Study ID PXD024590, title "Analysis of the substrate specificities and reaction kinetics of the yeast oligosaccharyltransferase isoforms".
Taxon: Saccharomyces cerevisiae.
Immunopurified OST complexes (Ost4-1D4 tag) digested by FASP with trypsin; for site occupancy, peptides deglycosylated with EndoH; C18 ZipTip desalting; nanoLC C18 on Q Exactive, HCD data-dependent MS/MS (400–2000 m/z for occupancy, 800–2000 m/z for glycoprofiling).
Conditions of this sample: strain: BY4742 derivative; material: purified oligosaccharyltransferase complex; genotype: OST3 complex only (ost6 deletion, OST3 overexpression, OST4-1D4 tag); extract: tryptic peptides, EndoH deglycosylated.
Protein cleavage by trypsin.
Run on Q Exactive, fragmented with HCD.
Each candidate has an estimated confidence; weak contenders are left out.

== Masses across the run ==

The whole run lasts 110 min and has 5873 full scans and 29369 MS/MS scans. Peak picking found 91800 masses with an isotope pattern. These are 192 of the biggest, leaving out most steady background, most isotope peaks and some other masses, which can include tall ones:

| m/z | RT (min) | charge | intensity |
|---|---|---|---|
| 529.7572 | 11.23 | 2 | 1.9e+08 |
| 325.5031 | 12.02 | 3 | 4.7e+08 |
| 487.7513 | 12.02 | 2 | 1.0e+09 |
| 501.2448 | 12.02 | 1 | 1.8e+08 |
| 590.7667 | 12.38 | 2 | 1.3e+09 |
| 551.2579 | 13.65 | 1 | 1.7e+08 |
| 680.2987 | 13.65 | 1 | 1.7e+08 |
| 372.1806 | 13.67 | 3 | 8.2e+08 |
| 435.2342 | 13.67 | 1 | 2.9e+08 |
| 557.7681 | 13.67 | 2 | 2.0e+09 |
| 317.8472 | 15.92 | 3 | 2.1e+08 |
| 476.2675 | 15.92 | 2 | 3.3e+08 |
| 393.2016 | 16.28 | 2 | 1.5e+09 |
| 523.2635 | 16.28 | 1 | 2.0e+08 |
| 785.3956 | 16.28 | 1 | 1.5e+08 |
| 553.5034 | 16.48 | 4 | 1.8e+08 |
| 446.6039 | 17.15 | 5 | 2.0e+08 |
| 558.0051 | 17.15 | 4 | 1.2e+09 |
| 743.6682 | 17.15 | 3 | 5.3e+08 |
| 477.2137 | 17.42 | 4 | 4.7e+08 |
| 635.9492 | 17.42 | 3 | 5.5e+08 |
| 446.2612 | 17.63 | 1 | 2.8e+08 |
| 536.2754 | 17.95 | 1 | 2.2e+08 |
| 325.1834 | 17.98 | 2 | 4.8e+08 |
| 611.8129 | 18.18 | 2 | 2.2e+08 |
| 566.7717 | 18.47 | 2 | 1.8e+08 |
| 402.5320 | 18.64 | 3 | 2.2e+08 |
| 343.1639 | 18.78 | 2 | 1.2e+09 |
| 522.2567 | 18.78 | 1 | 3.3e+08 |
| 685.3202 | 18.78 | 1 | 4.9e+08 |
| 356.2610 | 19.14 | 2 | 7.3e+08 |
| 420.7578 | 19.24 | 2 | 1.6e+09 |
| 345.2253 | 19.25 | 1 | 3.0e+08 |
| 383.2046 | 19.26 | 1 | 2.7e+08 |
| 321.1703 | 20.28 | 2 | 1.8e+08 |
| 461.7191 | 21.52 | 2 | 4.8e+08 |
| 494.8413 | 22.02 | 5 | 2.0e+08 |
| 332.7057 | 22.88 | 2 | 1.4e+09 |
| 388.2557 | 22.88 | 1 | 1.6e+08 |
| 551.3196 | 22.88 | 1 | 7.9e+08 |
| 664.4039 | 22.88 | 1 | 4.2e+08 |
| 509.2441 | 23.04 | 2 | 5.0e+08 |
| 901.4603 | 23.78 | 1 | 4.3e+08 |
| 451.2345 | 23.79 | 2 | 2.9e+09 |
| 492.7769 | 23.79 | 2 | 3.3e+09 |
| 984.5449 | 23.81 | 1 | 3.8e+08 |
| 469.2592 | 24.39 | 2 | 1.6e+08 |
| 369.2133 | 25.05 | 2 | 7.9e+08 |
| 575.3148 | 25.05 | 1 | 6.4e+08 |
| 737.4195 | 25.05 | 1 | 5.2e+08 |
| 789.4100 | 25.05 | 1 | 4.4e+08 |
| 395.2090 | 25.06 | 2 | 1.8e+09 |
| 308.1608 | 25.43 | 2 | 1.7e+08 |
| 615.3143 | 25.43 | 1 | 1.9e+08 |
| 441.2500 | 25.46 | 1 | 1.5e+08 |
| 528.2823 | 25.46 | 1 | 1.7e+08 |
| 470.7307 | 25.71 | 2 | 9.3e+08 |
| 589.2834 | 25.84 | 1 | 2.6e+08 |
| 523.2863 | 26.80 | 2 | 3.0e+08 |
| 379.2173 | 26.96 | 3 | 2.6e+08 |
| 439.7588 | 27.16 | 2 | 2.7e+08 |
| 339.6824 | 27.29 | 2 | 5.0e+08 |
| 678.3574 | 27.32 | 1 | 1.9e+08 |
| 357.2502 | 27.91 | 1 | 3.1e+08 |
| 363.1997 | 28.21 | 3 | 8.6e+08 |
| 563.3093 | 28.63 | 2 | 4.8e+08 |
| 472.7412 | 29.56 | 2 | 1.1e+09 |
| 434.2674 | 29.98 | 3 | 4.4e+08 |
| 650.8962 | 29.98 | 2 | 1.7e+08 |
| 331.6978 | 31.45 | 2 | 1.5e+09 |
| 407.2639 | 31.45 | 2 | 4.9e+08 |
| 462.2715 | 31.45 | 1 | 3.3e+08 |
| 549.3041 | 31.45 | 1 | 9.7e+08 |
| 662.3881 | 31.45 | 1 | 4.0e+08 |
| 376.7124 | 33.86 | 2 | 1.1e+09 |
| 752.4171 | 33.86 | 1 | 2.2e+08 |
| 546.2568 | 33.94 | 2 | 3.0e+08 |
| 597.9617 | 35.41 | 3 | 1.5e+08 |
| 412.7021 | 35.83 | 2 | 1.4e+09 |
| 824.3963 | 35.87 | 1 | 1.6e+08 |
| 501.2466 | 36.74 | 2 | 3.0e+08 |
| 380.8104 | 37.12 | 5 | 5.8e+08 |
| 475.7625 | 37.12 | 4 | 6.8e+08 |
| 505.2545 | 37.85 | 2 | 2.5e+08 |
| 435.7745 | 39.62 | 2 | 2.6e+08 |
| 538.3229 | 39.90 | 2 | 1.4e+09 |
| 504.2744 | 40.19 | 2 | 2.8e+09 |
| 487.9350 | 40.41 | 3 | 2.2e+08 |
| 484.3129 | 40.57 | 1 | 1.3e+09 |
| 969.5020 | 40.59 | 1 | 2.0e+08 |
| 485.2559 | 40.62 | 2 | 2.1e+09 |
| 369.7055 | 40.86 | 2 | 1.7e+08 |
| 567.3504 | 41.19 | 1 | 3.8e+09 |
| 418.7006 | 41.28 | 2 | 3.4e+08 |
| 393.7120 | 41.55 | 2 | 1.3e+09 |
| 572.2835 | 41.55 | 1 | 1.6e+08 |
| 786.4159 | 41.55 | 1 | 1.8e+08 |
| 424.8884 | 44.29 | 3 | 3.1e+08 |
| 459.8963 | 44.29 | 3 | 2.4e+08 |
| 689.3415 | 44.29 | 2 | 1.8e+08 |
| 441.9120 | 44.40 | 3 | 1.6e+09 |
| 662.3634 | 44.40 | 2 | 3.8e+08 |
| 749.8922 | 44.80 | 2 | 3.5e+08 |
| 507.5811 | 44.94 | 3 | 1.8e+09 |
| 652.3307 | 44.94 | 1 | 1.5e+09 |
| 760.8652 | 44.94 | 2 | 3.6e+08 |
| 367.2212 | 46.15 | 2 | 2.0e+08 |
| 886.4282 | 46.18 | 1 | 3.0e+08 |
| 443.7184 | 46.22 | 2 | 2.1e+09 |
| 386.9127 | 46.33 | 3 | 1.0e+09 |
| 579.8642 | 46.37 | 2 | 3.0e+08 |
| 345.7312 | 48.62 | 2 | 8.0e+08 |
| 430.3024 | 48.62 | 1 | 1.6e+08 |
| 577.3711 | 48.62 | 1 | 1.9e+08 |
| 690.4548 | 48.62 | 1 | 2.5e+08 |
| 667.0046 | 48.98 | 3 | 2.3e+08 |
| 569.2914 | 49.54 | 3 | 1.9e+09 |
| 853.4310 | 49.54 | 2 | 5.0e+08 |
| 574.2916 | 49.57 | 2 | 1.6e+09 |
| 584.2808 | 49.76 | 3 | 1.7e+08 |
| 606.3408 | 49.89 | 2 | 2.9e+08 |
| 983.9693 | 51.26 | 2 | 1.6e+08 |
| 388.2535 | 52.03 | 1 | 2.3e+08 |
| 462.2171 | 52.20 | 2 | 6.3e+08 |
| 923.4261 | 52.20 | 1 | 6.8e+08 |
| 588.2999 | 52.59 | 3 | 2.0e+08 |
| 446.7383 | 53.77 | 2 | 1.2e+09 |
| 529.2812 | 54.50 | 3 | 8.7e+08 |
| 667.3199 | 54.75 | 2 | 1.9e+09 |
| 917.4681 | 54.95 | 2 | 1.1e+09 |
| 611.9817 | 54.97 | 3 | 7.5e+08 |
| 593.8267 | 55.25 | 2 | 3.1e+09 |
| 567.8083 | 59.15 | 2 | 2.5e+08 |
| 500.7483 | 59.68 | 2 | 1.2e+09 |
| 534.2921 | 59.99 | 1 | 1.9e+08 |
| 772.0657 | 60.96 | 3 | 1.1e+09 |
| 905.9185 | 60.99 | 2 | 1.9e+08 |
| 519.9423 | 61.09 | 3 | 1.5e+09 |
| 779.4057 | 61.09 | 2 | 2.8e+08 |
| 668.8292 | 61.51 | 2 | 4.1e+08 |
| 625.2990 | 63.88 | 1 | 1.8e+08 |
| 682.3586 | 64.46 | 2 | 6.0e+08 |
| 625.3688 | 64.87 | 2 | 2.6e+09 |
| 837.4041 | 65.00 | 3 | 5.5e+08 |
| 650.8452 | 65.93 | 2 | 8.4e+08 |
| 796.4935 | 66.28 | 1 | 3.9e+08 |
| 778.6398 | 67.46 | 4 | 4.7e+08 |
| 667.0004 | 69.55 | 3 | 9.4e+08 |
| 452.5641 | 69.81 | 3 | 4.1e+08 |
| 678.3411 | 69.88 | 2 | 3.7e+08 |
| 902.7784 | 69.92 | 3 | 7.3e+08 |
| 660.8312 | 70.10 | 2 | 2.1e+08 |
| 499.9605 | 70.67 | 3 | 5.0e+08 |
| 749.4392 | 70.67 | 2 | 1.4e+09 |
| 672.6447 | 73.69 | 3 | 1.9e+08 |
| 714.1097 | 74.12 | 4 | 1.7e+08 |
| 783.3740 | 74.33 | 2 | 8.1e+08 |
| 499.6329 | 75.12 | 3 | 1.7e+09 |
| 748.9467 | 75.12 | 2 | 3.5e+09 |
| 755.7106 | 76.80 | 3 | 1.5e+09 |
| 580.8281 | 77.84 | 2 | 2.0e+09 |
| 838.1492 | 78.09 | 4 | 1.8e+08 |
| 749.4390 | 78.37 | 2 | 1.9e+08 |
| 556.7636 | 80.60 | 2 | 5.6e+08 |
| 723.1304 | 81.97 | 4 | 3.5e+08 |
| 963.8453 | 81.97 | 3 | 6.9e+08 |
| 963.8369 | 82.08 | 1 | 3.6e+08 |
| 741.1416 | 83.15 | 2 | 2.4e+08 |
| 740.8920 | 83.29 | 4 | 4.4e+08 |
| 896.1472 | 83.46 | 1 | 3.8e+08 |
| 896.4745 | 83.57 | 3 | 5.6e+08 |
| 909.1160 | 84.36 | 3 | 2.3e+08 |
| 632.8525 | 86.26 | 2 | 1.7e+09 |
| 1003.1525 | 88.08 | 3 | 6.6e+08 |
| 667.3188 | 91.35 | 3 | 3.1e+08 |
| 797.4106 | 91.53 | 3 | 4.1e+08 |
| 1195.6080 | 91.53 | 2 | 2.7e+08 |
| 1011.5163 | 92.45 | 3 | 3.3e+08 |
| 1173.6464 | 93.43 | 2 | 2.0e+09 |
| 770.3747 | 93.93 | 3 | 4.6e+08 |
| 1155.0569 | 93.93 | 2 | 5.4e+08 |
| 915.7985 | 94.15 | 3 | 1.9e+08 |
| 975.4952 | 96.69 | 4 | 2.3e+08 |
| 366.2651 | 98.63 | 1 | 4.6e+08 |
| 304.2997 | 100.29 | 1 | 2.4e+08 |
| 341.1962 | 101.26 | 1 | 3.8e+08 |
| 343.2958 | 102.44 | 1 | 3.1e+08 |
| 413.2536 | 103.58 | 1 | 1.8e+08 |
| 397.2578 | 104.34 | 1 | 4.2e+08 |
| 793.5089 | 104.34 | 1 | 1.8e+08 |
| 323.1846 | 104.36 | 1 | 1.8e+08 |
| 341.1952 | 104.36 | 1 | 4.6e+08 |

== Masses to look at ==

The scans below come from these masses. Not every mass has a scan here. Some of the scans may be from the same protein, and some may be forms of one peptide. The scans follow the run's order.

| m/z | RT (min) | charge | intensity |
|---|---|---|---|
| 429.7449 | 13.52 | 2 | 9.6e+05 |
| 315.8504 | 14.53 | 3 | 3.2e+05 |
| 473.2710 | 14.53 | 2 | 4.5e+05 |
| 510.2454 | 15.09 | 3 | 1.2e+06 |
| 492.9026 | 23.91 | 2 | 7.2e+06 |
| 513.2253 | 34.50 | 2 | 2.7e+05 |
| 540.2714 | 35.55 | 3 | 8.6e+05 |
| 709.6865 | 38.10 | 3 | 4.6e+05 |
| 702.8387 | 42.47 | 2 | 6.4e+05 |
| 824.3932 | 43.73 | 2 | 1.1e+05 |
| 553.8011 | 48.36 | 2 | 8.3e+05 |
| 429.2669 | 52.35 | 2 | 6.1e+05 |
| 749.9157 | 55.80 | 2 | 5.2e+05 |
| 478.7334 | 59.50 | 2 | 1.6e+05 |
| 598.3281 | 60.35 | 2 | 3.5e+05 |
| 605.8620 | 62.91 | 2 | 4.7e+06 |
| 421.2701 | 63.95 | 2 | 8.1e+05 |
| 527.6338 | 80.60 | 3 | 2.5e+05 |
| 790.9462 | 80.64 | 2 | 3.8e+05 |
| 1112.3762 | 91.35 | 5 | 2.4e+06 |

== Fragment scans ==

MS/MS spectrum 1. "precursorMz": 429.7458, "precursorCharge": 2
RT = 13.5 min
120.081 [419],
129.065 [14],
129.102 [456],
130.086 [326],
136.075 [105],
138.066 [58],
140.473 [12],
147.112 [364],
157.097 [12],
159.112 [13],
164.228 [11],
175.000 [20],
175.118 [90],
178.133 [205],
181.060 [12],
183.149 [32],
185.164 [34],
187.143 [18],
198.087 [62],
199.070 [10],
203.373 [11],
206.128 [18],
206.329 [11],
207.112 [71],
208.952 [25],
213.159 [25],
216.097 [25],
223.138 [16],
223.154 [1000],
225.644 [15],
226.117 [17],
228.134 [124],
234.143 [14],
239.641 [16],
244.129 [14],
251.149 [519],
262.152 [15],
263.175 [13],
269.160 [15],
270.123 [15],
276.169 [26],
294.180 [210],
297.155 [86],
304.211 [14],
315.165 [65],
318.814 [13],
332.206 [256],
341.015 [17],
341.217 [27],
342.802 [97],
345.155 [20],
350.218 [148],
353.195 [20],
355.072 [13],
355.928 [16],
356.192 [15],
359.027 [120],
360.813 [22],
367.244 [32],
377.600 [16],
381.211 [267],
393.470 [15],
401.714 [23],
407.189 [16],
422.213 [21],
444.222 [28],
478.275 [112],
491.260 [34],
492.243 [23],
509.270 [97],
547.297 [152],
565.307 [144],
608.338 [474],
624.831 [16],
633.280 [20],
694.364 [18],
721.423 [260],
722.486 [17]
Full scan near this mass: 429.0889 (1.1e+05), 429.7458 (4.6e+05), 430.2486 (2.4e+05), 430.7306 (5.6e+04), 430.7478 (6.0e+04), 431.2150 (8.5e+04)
Peaks accounted for: y1 +K = 147.11 | y2 +F = 294.18 | y3 +S = 381.21 | y4 +Q = 509.27 | y5 +V = 608.34 | y6 +I = 721.42 | b2 +HI = 251.15 | b3 +V = 350.22 | b4 +Q = 478.28 | b4²⁺ = 239.64 | b5 +S = 565.31 | y1-H2O = 129.10 | y1-NH3 = 130.09 | y2-H2O = 276.17 | y4-H2O = 491.26 | y4-NH3 = 492.24 | b3-H2O = 332.21 | b5-H2O = 547.30 | b6-H2O = 694.36 | a2 = 223.15 | int(IV-CO) = 185.16 | int(QS-H2O) = 198.09 | int(IV) = 213.16 | int(QS) = 216.10 | int(VQ) = 228.13 | int(VQS-H2O) = 297.16 | int(VQS) = 315.17 | int(IVQ) = 341.22 | immonium F = 120.08
Best candidate: HIVQSFK [99%]
Source protein: Acyl-coenzyme A diphosphatase SCS3 (SCS3, P53012)

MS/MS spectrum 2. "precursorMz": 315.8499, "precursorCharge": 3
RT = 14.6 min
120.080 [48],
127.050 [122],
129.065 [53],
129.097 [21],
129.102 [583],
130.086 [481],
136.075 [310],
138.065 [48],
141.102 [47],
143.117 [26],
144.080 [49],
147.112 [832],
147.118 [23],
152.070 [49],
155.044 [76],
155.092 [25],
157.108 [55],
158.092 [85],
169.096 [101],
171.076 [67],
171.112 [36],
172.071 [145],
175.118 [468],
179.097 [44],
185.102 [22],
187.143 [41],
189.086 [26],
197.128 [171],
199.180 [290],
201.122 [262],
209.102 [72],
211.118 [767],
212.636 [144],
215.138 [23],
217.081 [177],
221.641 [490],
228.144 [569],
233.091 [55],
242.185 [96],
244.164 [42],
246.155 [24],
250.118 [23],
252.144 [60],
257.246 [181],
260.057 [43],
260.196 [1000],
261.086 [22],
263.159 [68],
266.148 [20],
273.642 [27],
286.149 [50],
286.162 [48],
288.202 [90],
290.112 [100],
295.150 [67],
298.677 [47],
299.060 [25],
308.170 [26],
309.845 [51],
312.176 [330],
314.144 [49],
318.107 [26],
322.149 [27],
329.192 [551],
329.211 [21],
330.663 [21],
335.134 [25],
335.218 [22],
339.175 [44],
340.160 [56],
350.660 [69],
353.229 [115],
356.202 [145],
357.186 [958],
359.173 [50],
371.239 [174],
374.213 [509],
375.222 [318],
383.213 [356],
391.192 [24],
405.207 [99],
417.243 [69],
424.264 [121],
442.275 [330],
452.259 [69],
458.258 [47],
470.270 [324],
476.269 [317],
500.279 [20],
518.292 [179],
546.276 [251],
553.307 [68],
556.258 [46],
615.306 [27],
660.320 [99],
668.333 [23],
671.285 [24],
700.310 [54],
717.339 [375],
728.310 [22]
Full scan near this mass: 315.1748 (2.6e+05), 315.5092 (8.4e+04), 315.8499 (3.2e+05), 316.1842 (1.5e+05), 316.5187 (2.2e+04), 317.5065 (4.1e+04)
Peaks accounted for: y1 +K = 147.11 | y2 +I = 260.20 | y3 +D = 375.22 | y4 +T = 476.27 | b2 +AR = 228.14 | b3 +E = 357.19 | b3²⁺ = 179.10 | b4 +I = 470.27 | b5²⁺ +T = 286.16 | y1-H2O = 129.10 | y1-NH3 = 130.09 | y2-H2O = 242.19 | y4-H2O = 458.26 | b2-NH3 = 211.12 | b3-H2O = 339.18 | b3-NH3 = 340.16 | b4-H2O = 452.26 | b5-H2O = 553.31 | b6-H2O = 668.33 | a3 = 329.19 | a4 = 442.28 | precursor-H2O³⁺ = 309.85 | int(IT-CO) = 187.14 | int(TD-CO) = 189.09 | int(IT-H2O) = 197.13 | int(IT) = 215.14 | int(TD) = 217.08 | int(RE) = 286.15 | int(REIT) = 500.28
Best candidate: AREITDIK [99%]
Source protein: Large ribosomal subunit protein eL38 (RPL38, P49167)
Looks chimeric with: IIGNYAHR (3+, m/z 315.17): y1 = 175.12 | y2 = 312.18 | y3 = 383.21 | y4 = 546.28 | y5 = 660.32 | y6 = 717.34

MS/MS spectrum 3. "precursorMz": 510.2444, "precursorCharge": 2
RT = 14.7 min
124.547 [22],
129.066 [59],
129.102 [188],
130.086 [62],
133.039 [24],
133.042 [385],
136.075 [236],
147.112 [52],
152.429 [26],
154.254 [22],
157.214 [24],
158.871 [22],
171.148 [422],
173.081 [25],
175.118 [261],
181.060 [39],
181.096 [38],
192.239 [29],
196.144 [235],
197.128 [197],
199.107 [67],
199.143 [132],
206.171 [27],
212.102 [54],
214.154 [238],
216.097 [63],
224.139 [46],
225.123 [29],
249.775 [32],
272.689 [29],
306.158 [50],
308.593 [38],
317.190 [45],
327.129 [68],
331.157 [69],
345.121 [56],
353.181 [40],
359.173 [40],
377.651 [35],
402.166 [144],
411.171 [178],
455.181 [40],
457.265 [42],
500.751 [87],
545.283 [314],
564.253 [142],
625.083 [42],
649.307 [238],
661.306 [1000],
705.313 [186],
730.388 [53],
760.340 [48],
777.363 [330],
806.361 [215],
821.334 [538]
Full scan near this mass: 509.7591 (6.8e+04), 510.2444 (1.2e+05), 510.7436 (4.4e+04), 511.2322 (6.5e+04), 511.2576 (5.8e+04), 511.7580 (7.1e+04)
Peaks accounted for: y1 +R = 175.12 | y3 +AA = 317.19 | y5 +SC[Carbamidomethyl] = 564.25 | y6 +P = 661.31 | y6²⁺ = 331.16 | y7 +C[Carbamidomethyl] = 821.33 | y7²⁺ = 411.17 | b2 +VV = 199.14 | b3 +C[Carbamidomethyl] = 359.17 | y7-H2O²⁺ = 402.17 | a2 = 171.15 | int(C[Carbamidomethyl]PS) = 345.12 | immonium C(cam) = 133.04
Best candidate: VVC[Carbamidomethyl]PSC[Carbamidomethyl]AAR [70%]; or other [30%]
Source protein: Uncharacterized protein YLR036C (YLR036C, Q07986), if the peptide is right

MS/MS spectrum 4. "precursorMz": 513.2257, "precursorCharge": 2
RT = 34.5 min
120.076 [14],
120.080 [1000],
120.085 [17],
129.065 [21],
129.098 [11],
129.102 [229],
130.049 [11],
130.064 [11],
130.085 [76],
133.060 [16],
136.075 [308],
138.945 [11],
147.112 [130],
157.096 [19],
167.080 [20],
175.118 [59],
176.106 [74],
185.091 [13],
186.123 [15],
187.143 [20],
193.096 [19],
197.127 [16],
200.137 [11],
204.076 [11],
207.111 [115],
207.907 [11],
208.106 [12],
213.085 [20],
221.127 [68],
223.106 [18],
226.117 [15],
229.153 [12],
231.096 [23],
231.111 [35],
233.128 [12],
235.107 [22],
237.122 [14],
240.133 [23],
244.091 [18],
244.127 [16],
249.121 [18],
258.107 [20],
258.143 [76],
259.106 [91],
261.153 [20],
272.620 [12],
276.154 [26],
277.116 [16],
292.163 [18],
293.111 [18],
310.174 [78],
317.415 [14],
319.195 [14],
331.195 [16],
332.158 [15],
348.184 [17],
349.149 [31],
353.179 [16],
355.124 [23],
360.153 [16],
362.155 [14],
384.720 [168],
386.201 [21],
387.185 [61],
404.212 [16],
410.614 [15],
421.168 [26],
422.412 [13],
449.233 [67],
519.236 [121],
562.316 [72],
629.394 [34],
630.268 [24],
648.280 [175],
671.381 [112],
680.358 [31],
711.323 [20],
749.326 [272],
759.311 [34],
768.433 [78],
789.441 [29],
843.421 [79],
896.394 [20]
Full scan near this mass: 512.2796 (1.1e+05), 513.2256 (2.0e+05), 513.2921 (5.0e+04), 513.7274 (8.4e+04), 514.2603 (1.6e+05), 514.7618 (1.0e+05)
Peaks accounted for: y1 +K = 147.11 | y2 +E = 276.15 | y3 +Q = 404.21 | y4 +D = 519.24 | y5 +E = 648.28 | y6 +T = 749.33 | y7 +F = 896.39 | b1 +[Acetyl]-S = 130.05 | b2 +F = 277.12 | y1-H2O = 129.10 | y1-NH3 = 130.09 | y2-H2O = 258.14 | y3-H2O = 386.20 | y3-NH3 = 387.19 | y5-H2O = 630.27 | b2-H2O = 259.11 | b3-H2O = 360.15 | a2 = 249.12 | int(TE-H2O) = 213.09 | int(TE) = 231.10 | int(DQ) = 244.09 | int(QE) = 258.11 | immonium F = 120.08
Best candidate: [Acetyl]-SFTEDQEK [99%]
Source protein: Protein HLJ1 (HLJ1, P48353)
Looks chimeric with: FSNIITSNK (2+, m/z 512.28): b2 = 235.11 | y2 = 261.15 | y3 = 348.18 | b3 = 349.15 | y4 = 449.23 | y5 = 562.32 | y7 = 789.44

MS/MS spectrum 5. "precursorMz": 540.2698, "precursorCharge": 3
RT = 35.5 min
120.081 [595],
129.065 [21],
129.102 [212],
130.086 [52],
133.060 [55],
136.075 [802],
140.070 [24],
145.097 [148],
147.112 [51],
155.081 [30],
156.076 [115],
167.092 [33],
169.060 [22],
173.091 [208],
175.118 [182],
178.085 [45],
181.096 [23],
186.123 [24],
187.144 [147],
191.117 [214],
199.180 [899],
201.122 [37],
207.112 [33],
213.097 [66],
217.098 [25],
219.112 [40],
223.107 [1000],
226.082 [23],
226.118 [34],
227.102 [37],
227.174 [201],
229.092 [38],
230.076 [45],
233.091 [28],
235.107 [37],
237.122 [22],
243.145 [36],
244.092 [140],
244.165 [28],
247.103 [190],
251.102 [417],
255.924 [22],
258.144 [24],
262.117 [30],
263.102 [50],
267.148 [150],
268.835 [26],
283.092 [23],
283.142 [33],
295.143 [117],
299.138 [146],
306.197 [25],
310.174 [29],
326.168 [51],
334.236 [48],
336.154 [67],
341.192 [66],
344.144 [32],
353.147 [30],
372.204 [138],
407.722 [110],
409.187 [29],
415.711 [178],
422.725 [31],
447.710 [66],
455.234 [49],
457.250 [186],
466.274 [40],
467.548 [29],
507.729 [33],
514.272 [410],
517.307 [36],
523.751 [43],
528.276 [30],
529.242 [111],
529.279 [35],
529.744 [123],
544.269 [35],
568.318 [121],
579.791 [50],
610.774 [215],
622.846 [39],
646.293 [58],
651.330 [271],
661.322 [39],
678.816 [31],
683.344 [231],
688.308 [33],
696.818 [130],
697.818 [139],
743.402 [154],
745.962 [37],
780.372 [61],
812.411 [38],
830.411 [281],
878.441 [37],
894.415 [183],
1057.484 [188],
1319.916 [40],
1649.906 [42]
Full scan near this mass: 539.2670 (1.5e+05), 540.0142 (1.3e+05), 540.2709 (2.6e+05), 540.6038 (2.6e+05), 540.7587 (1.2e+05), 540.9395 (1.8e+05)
Peaks accounted for: y1 +R = 175.12 | y4 +PGQ = 457.25 | y5 +G = 514.27 | y6 +H = 651.33 | y6²⁺ = 326.17 | y7 +E = 780.37 | y8 +N = 894.42 | y8²⁺ = 447.71 | y9 +Y = 1057.48 | y9²⁺ = 529.24 | y10²⁺ +Y = 610.77 | y11²⁺ +A = 646.29 | y12²⁺ +T = 696.82 | b2 +LI = 227.17 | y12-NH3²⁺ = 688.31 | a2 = 199.18 | int(TAY) = 336.15 | immonium Y = 136.08 | y9²⁺ M+1 = 529.74
Best candidate: LITAYYNEHGPGQR [99%]
Source protein: Protein EAR1 (EAR1, Q03212)

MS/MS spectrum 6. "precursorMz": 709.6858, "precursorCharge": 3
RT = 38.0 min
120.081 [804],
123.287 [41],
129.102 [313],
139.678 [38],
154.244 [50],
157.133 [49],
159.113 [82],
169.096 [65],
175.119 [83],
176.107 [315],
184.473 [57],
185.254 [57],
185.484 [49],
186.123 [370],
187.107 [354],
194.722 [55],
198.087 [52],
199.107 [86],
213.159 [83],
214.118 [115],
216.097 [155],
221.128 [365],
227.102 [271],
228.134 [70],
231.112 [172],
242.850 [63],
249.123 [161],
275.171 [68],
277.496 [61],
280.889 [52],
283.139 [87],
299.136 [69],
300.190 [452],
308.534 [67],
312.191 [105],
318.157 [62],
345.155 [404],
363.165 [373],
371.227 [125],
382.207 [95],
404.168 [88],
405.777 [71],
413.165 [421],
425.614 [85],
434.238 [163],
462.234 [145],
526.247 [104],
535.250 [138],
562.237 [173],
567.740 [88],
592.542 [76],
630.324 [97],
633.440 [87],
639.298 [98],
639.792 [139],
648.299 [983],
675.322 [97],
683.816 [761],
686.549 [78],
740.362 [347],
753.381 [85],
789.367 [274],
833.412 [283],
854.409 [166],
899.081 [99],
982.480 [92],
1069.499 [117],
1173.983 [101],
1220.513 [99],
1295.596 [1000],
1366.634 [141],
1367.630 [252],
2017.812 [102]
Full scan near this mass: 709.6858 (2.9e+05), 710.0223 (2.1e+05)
Peaks accounted for: y2 +QK = 275.17 | y7 = 854.41 | y9 +SQ = 1069.50 | y9²⁺ = 535.25 | y11 +PE = 1295.60 | y11²⁺ = 648.30 | y12 +A = 1366.63 | y12²⁺ = 683.82 | y13²⁺ +I = 740.36 | y15²⁺ +SV = 833.41 | b2 +FT = 249.12 | b3 +N = 363.17 | b4 +V = 462.23 | y1-H2O = 129.10 | y9-H2O²⁺ = 526.25 | y11-H2O²⁺ = 639.30 | y11-NH3²⁺ = 639.79 | b2-H2O = 231.11 | b3-H2O = 345.16 | b6-H2O = 630.32 | a2 = 221.13 | a4 = 434.24 | int(VS-CO) = 159.11 | int(AP) = 169.10 | int(NV-CO) = 186.12 | int(VS) = 187.11 | int(TN-H2O) = 198.09 | int(PE-CO) = 199.11 | int(VI) = 213.16 | int(NV) = 214.12 | int(TN) = 216.10 | int(PE) = 227.10 | int(SVI) = 300.19 | int(SVIA) = 371.23 | immonium F = 120.08
Best candidate: FTNVSVIAPESQGQHEQQK [99%]
Source protein: Nucleoporin NUP53 (NUP53, Q03790)

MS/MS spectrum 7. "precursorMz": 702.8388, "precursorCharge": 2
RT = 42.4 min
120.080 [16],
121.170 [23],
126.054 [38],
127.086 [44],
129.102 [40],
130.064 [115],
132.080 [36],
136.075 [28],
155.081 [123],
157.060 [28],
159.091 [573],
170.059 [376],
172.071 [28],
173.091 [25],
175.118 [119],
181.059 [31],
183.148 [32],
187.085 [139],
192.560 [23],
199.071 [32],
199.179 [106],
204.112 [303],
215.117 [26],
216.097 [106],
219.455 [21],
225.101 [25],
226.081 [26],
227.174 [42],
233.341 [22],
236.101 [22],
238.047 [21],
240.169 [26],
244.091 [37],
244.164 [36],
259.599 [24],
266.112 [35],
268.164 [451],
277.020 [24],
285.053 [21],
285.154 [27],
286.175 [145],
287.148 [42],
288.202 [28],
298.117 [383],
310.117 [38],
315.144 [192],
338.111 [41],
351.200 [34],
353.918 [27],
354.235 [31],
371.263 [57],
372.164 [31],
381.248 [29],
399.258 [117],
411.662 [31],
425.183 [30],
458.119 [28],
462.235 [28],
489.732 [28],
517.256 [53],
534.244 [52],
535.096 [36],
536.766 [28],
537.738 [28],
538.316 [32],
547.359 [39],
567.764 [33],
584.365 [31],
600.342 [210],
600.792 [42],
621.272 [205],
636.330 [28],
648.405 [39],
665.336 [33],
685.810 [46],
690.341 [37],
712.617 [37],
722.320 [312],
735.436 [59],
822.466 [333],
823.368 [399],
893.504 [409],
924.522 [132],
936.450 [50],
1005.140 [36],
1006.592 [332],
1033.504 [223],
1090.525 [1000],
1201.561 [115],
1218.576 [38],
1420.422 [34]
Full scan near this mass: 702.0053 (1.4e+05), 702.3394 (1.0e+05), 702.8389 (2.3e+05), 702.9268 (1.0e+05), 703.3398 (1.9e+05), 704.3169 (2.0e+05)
Peaks accounted for: y1 +R = 175.12 | y4 +AQC[Carbamidomethyl] = 534.24 | y5 +S = 621.27 | y6 +T = 722.32 | y7 +T = 823.37 | y8 +L = 936.45 | y9 +P = 1033.50 | y9²⁺ = 517.26 | y10 +G = 1090.53 | y11 +Q = 1218.58 | b2 +WQ = 315.14 | b3 +G = 372.16 | y10-H2O²⁺ = 536.77 | y11-NH3 = 1201.56 | y11-H2O²⁺ = 600.79 | b2-NH3 = 298.12 | b6-H2O = 665.34 | a2 = 287.15 | int(GP-CO) = 127.09 | int(GP) = 155.08 | int(GPL) = 268.16 | immonium W = 159.09
Best candidate: WQGPLTTSAQC[Carbamidomethyl]R [99%]
Source protein: Acyl-coenzyme A diphosphatase SCS3 (SCS3, P53012)

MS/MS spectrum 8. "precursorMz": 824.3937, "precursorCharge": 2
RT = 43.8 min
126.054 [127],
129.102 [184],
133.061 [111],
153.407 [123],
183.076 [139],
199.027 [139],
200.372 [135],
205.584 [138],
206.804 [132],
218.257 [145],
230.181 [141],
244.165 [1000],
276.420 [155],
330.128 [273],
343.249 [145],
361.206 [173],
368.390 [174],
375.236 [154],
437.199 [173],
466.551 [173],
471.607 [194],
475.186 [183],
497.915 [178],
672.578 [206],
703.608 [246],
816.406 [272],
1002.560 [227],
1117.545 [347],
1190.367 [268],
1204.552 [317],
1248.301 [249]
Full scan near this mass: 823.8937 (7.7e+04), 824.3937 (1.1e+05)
Peaks accounted for: y2 +PK = 244.17 | y7 = 816.41 | y11 = 1204.55 | b3 +EAE = 330.13 | y1-H2O = 129.10 | b2-H2O = 183.08
Best candidate: EAELSATESQDEIPK isolated at M+1 [90%]
Source protein: Uncharacterized protein YLR036C (YLR036C, Q07986)

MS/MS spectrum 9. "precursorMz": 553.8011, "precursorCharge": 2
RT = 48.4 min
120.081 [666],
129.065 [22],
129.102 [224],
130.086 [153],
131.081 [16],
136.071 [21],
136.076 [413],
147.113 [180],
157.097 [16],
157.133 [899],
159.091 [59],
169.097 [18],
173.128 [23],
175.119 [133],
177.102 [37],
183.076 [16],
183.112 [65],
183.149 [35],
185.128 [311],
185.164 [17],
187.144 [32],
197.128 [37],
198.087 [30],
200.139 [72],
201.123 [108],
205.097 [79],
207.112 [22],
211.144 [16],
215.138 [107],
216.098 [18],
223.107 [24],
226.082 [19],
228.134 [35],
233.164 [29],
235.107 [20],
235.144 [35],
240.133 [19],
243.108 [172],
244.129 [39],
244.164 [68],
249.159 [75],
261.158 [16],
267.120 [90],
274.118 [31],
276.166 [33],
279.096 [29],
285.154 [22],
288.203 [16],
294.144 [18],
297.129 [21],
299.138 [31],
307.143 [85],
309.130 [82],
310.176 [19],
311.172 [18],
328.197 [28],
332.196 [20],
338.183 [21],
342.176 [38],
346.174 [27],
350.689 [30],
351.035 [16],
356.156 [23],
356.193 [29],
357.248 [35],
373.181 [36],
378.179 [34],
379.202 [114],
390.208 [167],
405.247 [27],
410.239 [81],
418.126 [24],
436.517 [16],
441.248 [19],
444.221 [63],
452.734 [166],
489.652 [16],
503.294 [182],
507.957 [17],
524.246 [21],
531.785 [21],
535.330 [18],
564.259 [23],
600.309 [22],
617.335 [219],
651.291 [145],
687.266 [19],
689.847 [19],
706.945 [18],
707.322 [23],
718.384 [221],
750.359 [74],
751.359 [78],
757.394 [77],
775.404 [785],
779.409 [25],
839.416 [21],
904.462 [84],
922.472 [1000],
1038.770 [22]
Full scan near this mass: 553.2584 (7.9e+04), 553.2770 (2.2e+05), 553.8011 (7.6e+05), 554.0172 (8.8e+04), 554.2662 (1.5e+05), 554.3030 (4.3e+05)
Peaks accounted for: y1 +R = 175.12 | y2 +T = 276.17 | y3 +N = 390.21 | y4 +L = 503.29 | y5 +N = 617.34 | y6 +T = 718.38 | y7 +G = 775.40 | y8 +F = 922.47 | b2 +AI = 185.13 | b3 +F = 332.20 | y3-NH3 = 373.18 | y5-NH3 = 600.31 | y6-H2O²⁺ = 350.69 | y7-H2O = 757.39 | y7-H2O²⁺ = 379.20 | y8-H2O = 904.46 | y8-H2O²⁺ = 452.73 | a2 = 157.13 | int(FG-CO) = 177.10 | int(TN-H2O) = 198.09 | int(NL-CO) = 200.14 | int(FG) = 205.10 | int(TN) = 216.10 | int(NL) = 228.13 | int(IF-CO) = 233.16 | int(IF) = 261.16 | int(NLN) = 342.18 | immonium F = 120.08
Best candidate: AIFGTNLNTR [99%]
Source protein: Uridine permease (FUI1, P38196)

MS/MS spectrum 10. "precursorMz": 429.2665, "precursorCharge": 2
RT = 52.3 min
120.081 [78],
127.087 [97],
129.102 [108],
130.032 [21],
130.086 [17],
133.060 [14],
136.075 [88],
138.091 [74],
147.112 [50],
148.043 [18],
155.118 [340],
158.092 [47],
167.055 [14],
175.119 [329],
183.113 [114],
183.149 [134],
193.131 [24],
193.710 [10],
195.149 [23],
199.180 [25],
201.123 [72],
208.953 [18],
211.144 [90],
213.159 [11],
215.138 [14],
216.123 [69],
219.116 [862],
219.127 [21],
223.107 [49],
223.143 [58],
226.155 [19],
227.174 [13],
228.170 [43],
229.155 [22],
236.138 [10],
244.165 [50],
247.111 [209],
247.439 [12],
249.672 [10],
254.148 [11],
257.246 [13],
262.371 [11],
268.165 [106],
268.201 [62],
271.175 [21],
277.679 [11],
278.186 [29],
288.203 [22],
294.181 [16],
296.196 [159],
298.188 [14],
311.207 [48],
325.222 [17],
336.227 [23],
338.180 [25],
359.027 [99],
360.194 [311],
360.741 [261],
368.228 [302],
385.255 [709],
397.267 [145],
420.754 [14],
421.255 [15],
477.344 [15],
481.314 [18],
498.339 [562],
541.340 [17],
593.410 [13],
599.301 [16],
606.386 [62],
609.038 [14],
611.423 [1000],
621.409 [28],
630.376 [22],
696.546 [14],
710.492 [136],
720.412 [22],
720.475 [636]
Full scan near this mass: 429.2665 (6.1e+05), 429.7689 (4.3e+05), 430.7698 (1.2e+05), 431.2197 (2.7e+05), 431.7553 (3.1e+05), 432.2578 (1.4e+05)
Peaks accounted for: y1 +R = 175.12 | y2 +I = 288.20 | y3 +P = 385.26 | y4 +I = 498.34 | y4²⁺ = 249.67 | y5 +L = 611.42 | y6 +V = 710.49 | b2 +M[Oxidation]V = 247.11 | b3 +L = 360.19 | y1-NH3 = 158.09 | y2-NH3 = 271.18 | y3-NH3 = 368.23 | y4-NH3 = 481.31 | b2-CH4SO = 183.11 | b3-CH4SO = 296.20 | a2 = 219.12 | precursor-CH4SO²⁺ = 397.27 | precursor-NH3²⁺ = 420.75 | int(IP-CO) = 183.15 | int(LI-CO) = 199.18 | int(IP) = 211.14 | int(VL) = 213.16 | int(LI) = 227.17
Best candidate: M[Oxidation]VLIPIR [99%]
Source protein: Protein transport protein YIP1 (YIP1, P53039)

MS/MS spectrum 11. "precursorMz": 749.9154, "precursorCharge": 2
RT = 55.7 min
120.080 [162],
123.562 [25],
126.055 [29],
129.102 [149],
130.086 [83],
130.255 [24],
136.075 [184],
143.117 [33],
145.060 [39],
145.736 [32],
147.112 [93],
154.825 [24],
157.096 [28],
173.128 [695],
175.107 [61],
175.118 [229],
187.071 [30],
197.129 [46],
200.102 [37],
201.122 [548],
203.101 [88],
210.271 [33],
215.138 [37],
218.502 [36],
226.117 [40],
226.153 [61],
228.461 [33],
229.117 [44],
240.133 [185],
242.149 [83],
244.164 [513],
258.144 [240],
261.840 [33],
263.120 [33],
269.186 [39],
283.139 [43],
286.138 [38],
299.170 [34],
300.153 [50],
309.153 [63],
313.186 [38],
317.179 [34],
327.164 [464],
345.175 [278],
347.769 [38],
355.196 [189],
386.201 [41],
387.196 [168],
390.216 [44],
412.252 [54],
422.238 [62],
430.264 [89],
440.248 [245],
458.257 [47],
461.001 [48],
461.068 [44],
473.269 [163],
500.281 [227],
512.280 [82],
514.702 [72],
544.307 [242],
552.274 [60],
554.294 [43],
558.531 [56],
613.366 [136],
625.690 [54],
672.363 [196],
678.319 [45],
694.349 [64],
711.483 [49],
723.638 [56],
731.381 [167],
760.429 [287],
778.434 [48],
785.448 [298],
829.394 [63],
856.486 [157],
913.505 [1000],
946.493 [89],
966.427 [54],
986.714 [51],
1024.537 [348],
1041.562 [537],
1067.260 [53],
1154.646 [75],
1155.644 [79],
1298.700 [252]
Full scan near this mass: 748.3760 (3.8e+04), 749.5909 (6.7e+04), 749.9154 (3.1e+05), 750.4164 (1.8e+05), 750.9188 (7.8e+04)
Peaks accounted for: y1 +K = 147.11 | y2 +P = 244.16 | y4 +TQ = 473.27 | y5 +A = 544.31 | y6 +Q = 672.36 | y7 +L = 785.45 | y8 +A = 856.49 | y9 +G = 913.51 | y10 +Q = 1041.56 | y11 +I = 1154.65 | y13 +GS = 1298.70 | b2 +SI = 201.12 | b3 +G = 258.14 | b4 +S = 345.18 | b5 +I = 458.26 | y1-H2O = 129.10 | y1-NH3 = 130.09 | y2-H2O = 226.15 | y3-NH3 = 355.20 | y10-NH3 = 1024.54 | y10-H2O²⁺ = 512.28 | b3-H2O = 240.13 | b4-H2O = 327.16 | b5-H2O = 440.25 | a2 = 173.13 | a4 = 317.18 | a5 = 430.26 | int(GS) = 145.06 | int(QA) = 200.10 | int(QP) = 226.12 | int(IQ) = 242.15 | int(IQG) = 299.17 | int(ALQ) = 313.19 | int(GSIQ) = 386.20 | y11 M+1 = 1155.64
Best candidate: SIGSIQGALQATQPK [99%]
Source protein: Acyl-coenzyme A diphosphatase SCS3 (SCS3, P53012)

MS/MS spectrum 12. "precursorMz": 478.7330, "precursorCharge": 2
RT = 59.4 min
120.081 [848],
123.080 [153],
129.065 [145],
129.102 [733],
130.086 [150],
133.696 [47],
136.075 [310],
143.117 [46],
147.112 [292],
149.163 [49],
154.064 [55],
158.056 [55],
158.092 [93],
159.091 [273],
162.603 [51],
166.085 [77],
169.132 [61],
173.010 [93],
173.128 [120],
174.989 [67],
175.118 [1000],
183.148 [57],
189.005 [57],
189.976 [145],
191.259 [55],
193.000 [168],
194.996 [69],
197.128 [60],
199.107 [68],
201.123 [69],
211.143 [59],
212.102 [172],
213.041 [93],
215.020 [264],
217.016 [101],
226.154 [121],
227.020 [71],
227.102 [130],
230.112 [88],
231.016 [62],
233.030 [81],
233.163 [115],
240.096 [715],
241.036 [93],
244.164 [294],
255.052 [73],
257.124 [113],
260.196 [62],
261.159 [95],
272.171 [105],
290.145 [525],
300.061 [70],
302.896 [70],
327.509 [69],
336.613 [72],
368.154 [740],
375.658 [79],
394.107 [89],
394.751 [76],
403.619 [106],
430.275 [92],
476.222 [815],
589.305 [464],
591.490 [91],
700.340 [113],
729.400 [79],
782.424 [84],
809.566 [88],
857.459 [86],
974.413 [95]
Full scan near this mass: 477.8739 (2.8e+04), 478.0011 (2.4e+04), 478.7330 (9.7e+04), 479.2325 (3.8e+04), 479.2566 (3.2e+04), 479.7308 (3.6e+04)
Peaks accounted for: y1 +R = 175.12 | y2 +D = 290.15 | y3 +W = 476.22 | y4 +L = 589.31 | b2 +[Gln->pyro-Glu]-QQ = 240.10 | b3 +Q = 368.15 | y1-NH3 = 158.09 | y5-NH3 = 700.34 | a2 = 212.10 | int(QQ) = 257.12 | immonium W = 159.09
Best candidate: [Gln->pyro-Glu]-QQQLWDR [99%]
Source protein: Acyl-coenzyme A diphosphatase SCS3 (SCS3, P53012)

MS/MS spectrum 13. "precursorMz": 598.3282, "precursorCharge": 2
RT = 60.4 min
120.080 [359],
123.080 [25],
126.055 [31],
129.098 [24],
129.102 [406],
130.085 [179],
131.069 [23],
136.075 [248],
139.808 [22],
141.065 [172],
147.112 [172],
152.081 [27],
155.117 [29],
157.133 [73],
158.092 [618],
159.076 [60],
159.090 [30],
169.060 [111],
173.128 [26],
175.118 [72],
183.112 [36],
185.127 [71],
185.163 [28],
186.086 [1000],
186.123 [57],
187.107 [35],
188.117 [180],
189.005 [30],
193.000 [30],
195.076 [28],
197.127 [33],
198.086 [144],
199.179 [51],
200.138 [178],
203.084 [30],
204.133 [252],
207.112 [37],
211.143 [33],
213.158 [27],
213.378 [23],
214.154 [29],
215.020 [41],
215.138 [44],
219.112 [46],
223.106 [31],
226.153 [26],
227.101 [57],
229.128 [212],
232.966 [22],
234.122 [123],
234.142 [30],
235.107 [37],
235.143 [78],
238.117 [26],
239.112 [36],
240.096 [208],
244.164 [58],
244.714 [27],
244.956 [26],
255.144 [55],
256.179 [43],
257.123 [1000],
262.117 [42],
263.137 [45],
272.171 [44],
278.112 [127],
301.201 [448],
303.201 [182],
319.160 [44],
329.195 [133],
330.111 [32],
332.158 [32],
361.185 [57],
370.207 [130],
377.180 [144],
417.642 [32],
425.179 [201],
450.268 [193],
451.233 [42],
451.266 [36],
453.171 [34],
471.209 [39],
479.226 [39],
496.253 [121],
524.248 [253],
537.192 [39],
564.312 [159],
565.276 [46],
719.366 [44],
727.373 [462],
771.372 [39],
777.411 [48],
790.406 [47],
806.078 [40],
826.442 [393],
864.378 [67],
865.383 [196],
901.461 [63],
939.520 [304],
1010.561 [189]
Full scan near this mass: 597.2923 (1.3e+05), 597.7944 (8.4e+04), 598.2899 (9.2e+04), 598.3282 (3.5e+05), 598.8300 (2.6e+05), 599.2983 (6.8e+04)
Peaks accounted for: y1 +K = 147.11 | y2 +G = 204.13 | y3 +V = 303.20 | y4 +F = 450.27 | y5 +N = 564.31 | y6 +Y = 727.37 | y7 +V = 826.44 | y8 +I = 939.52 | y9 +A = 1010.56 | b2 +NA = 186.09 | b3 +A = 257.12 | b4 +I = 370.21 | y1-H2O = 129.10 | y1-NH3 = 130.09 | y2-H2O = 186.12 | y2-NH3 = 187.11 | b2-NH3 = 169.06 | b3-H2O = 239.11 | b3-NH3 = 240.10 | b5-H2O = 451.27 | a2 = 158.09 | a3 = 229.13 | int(AI-CO) = 157.13 | int(AI) = 185.13 | int(IV-CO) = 185.16 | int(IV) = 213.16 | int(NF-CO) = 234.12 | int(VY-CO) = 235.14 | int(NF) = 262.12 | int(VY) = 263.14 | int(YN) = 278.11 | int(NFV) = 361.19 | int(VYN) = 377.18 | int(YNF) = 425.18 | int(VYNF) = 524.25 | immonium F = 120.08 | immonium Y = 136.08
Best candidate: NAAIVYNFVGK [99%]
Source protein: Uncharacterized membrane protein YLR326W (YLR326W, Q06170)

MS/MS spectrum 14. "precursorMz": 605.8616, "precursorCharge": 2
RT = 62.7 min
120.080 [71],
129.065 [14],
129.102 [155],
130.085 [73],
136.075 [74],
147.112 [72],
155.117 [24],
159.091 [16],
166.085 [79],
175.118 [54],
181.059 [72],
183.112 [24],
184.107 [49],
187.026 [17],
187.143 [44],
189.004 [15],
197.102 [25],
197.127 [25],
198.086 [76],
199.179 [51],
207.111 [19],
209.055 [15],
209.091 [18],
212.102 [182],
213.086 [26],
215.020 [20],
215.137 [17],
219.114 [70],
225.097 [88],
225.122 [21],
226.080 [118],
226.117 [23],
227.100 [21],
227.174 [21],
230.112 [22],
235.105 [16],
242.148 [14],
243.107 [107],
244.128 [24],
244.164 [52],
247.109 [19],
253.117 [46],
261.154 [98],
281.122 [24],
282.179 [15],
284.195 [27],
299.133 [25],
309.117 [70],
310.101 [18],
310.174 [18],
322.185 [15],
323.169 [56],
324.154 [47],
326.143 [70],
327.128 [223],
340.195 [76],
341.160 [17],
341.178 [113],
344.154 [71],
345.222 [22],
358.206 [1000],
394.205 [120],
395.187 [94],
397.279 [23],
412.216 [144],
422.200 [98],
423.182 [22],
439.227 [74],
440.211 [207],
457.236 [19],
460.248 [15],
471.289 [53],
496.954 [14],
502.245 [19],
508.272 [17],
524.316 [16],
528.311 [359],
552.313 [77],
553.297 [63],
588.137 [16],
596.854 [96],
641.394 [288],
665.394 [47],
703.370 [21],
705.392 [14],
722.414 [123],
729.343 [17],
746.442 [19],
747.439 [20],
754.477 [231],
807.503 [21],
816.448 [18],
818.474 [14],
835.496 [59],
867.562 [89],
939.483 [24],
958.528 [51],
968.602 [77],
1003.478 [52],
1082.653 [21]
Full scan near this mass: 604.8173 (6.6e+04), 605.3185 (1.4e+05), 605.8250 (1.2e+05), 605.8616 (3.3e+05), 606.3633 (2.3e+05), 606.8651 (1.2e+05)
Peaks accounted for: -
Best candidate: not identified

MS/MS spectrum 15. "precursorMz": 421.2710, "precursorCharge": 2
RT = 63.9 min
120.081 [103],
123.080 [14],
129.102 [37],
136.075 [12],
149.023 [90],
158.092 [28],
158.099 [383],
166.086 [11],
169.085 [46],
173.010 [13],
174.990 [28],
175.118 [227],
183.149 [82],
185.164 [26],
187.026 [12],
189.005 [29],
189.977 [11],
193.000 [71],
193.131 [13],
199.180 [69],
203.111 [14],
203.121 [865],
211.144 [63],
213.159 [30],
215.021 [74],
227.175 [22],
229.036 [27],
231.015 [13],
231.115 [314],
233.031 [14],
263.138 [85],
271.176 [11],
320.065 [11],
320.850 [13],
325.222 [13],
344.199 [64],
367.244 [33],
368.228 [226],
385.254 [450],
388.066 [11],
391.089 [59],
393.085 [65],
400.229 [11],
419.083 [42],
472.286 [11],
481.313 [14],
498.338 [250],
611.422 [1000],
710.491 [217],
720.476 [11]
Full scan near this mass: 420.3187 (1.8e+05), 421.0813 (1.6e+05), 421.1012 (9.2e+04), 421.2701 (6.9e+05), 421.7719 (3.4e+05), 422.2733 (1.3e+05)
Relative to scan 10, the neutral mass is about 15.99 Da lighter. Shared peaks include scan 10's y1, y3, y4, y5 and y6. Shifted by that mass: that scan's b2 to 231.12, b3 to 344.20.
Peaks accounted for: y1 +R = 175.12 | y3 +PI = 385.25 | y4 +I = 498.34 | y5 +L = 611.42 | y6 +V = 710.49 | b2 +MV = 231.12 | b3 +L = 344.20 | y1-NH3 = 158.09 | y2-NH3 = 271.18 | y3-H2O = 367.24 | y3-NH3 = 368.23 | y4-NH3 = 481.31 | a2 = 203.12 | int(IP-CO) = 183.15 | int(VL-CO) = 185.16 | int(LI-CO) = 199.18 | int(IP) = 211.14 | int(VL) = 213.16 | int(LI) = 227.18
Best candidate: MVLIPIR [99%]
Source protein: Protein transport protein YIP1 (YIP1, P53039)

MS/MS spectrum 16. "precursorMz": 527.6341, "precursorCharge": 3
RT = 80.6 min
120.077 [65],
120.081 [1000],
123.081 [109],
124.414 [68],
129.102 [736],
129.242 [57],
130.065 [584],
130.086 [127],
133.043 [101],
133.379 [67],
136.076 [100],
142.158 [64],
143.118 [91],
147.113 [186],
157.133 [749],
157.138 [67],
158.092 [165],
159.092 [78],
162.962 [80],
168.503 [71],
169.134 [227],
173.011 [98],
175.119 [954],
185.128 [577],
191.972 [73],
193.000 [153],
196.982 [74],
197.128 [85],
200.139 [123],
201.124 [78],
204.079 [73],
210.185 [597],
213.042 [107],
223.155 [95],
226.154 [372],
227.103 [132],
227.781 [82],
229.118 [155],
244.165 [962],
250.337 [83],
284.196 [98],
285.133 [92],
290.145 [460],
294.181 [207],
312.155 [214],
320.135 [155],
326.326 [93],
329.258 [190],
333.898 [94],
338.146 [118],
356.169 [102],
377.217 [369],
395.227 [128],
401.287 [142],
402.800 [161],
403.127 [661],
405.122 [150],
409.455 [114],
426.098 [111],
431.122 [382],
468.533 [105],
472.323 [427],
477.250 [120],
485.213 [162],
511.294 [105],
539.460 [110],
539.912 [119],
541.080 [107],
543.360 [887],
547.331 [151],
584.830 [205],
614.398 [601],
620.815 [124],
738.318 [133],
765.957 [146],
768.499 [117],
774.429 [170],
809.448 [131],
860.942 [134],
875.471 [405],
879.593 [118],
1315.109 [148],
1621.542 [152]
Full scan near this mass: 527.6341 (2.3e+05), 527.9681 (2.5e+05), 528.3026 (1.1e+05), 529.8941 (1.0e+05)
Peaks accounted for: y1 +R = 175.12 | y3 +LL = 401.29 | y4 +A = 472.32 | y5 +A = 543.36 | y6 +A = 614.40 | y7 +C[Carbamidomethyl] = 774.43 | y8 +T = 875.47 | y11²⁺ +PPV = 584.83 | b2 +AI = 185.13 | b3 +V = 284.20 | y1-NH3 = 158.09 | b4-H2O = 395.23 | a2 = 157.13 | int(PPV) = 294.18 | immonium C(cam) = 133.04
Best candidate: AIVEPPVTC[Carbamidomethyl]AAALLR [99%]
Source protein: Acyl-coenzyme A diphosphatase SCS3 (SCS3, P53012)

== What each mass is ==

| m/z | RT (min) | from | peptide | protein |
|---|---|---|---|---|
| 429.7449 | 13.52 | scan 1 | HIVQSFK | SCS3 |
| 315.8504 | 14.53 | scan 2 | AREITDIK | RPL38 |
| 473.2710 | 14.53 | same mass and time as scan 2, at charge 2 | AREITDIK | RPL38 |
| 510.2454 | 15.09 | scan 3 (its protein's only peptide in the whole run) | VVC[Carbamidomethyl]PSC[Carbamidomethyl]AAR (uncertain) | YLR036C, if the peptide is right (rests on one peptide) |
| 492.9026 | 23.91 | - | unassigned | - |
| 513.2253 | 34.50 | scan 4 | [Acetyl]-SFTEDQEK | HLJ1 |
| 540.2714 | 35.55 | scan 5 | LITAYYNEHGPGQR | EAR1 |
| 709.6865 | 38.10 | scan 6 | FTNVSVIAPESQGQHEQQK | NUP53 |
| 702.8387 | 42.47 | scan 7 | WQGPLTTSAQC[Carbamidomethyl]R | SCS3 |
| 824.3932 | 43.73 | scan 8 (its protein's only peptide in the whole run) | EAELSATESQDEIPK isolated at M+1 | YLR036C (rests on one peptide) |
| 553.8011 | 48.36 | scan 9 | AIFGTNLNTR | FUI1 |
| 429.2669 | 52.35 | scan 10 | M[Oxidation]VLIPIR | YIP1 |
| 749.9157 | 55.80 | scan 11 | SIGSIQGALQATQPK | SCS3 |
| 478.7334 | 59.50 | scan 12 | [Gln->pyro-Glu]-QQQLWDR | SCS3 |
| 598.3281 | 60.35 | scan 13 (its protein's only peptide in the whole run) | NAAIVYNFVGK | YLR326W (rests on one peptide) |
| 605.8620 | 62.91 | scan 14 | unassigned | - |
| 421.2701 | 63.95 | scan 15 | MVLIPIR | YIP1 |
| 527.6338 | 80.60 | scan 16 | AIVEPPVTC[Carbamidomethyl]AAALLR | SCS3 |
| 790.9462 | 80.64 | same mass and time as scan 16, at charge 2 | AIVEPPVTC[Carbamidomethyl]AAALLR | SCS3 |
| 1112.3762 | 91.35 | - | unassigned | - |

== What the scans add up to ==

- Scans 1, 7, 11, 12 and 16: 5 peptides of Acyl-coenzyme A diphosphatase SCS3 (SCS3, P53012). These scans cover residues 79-85, 164-185, 209-220 and 301-315 of its 380 residues.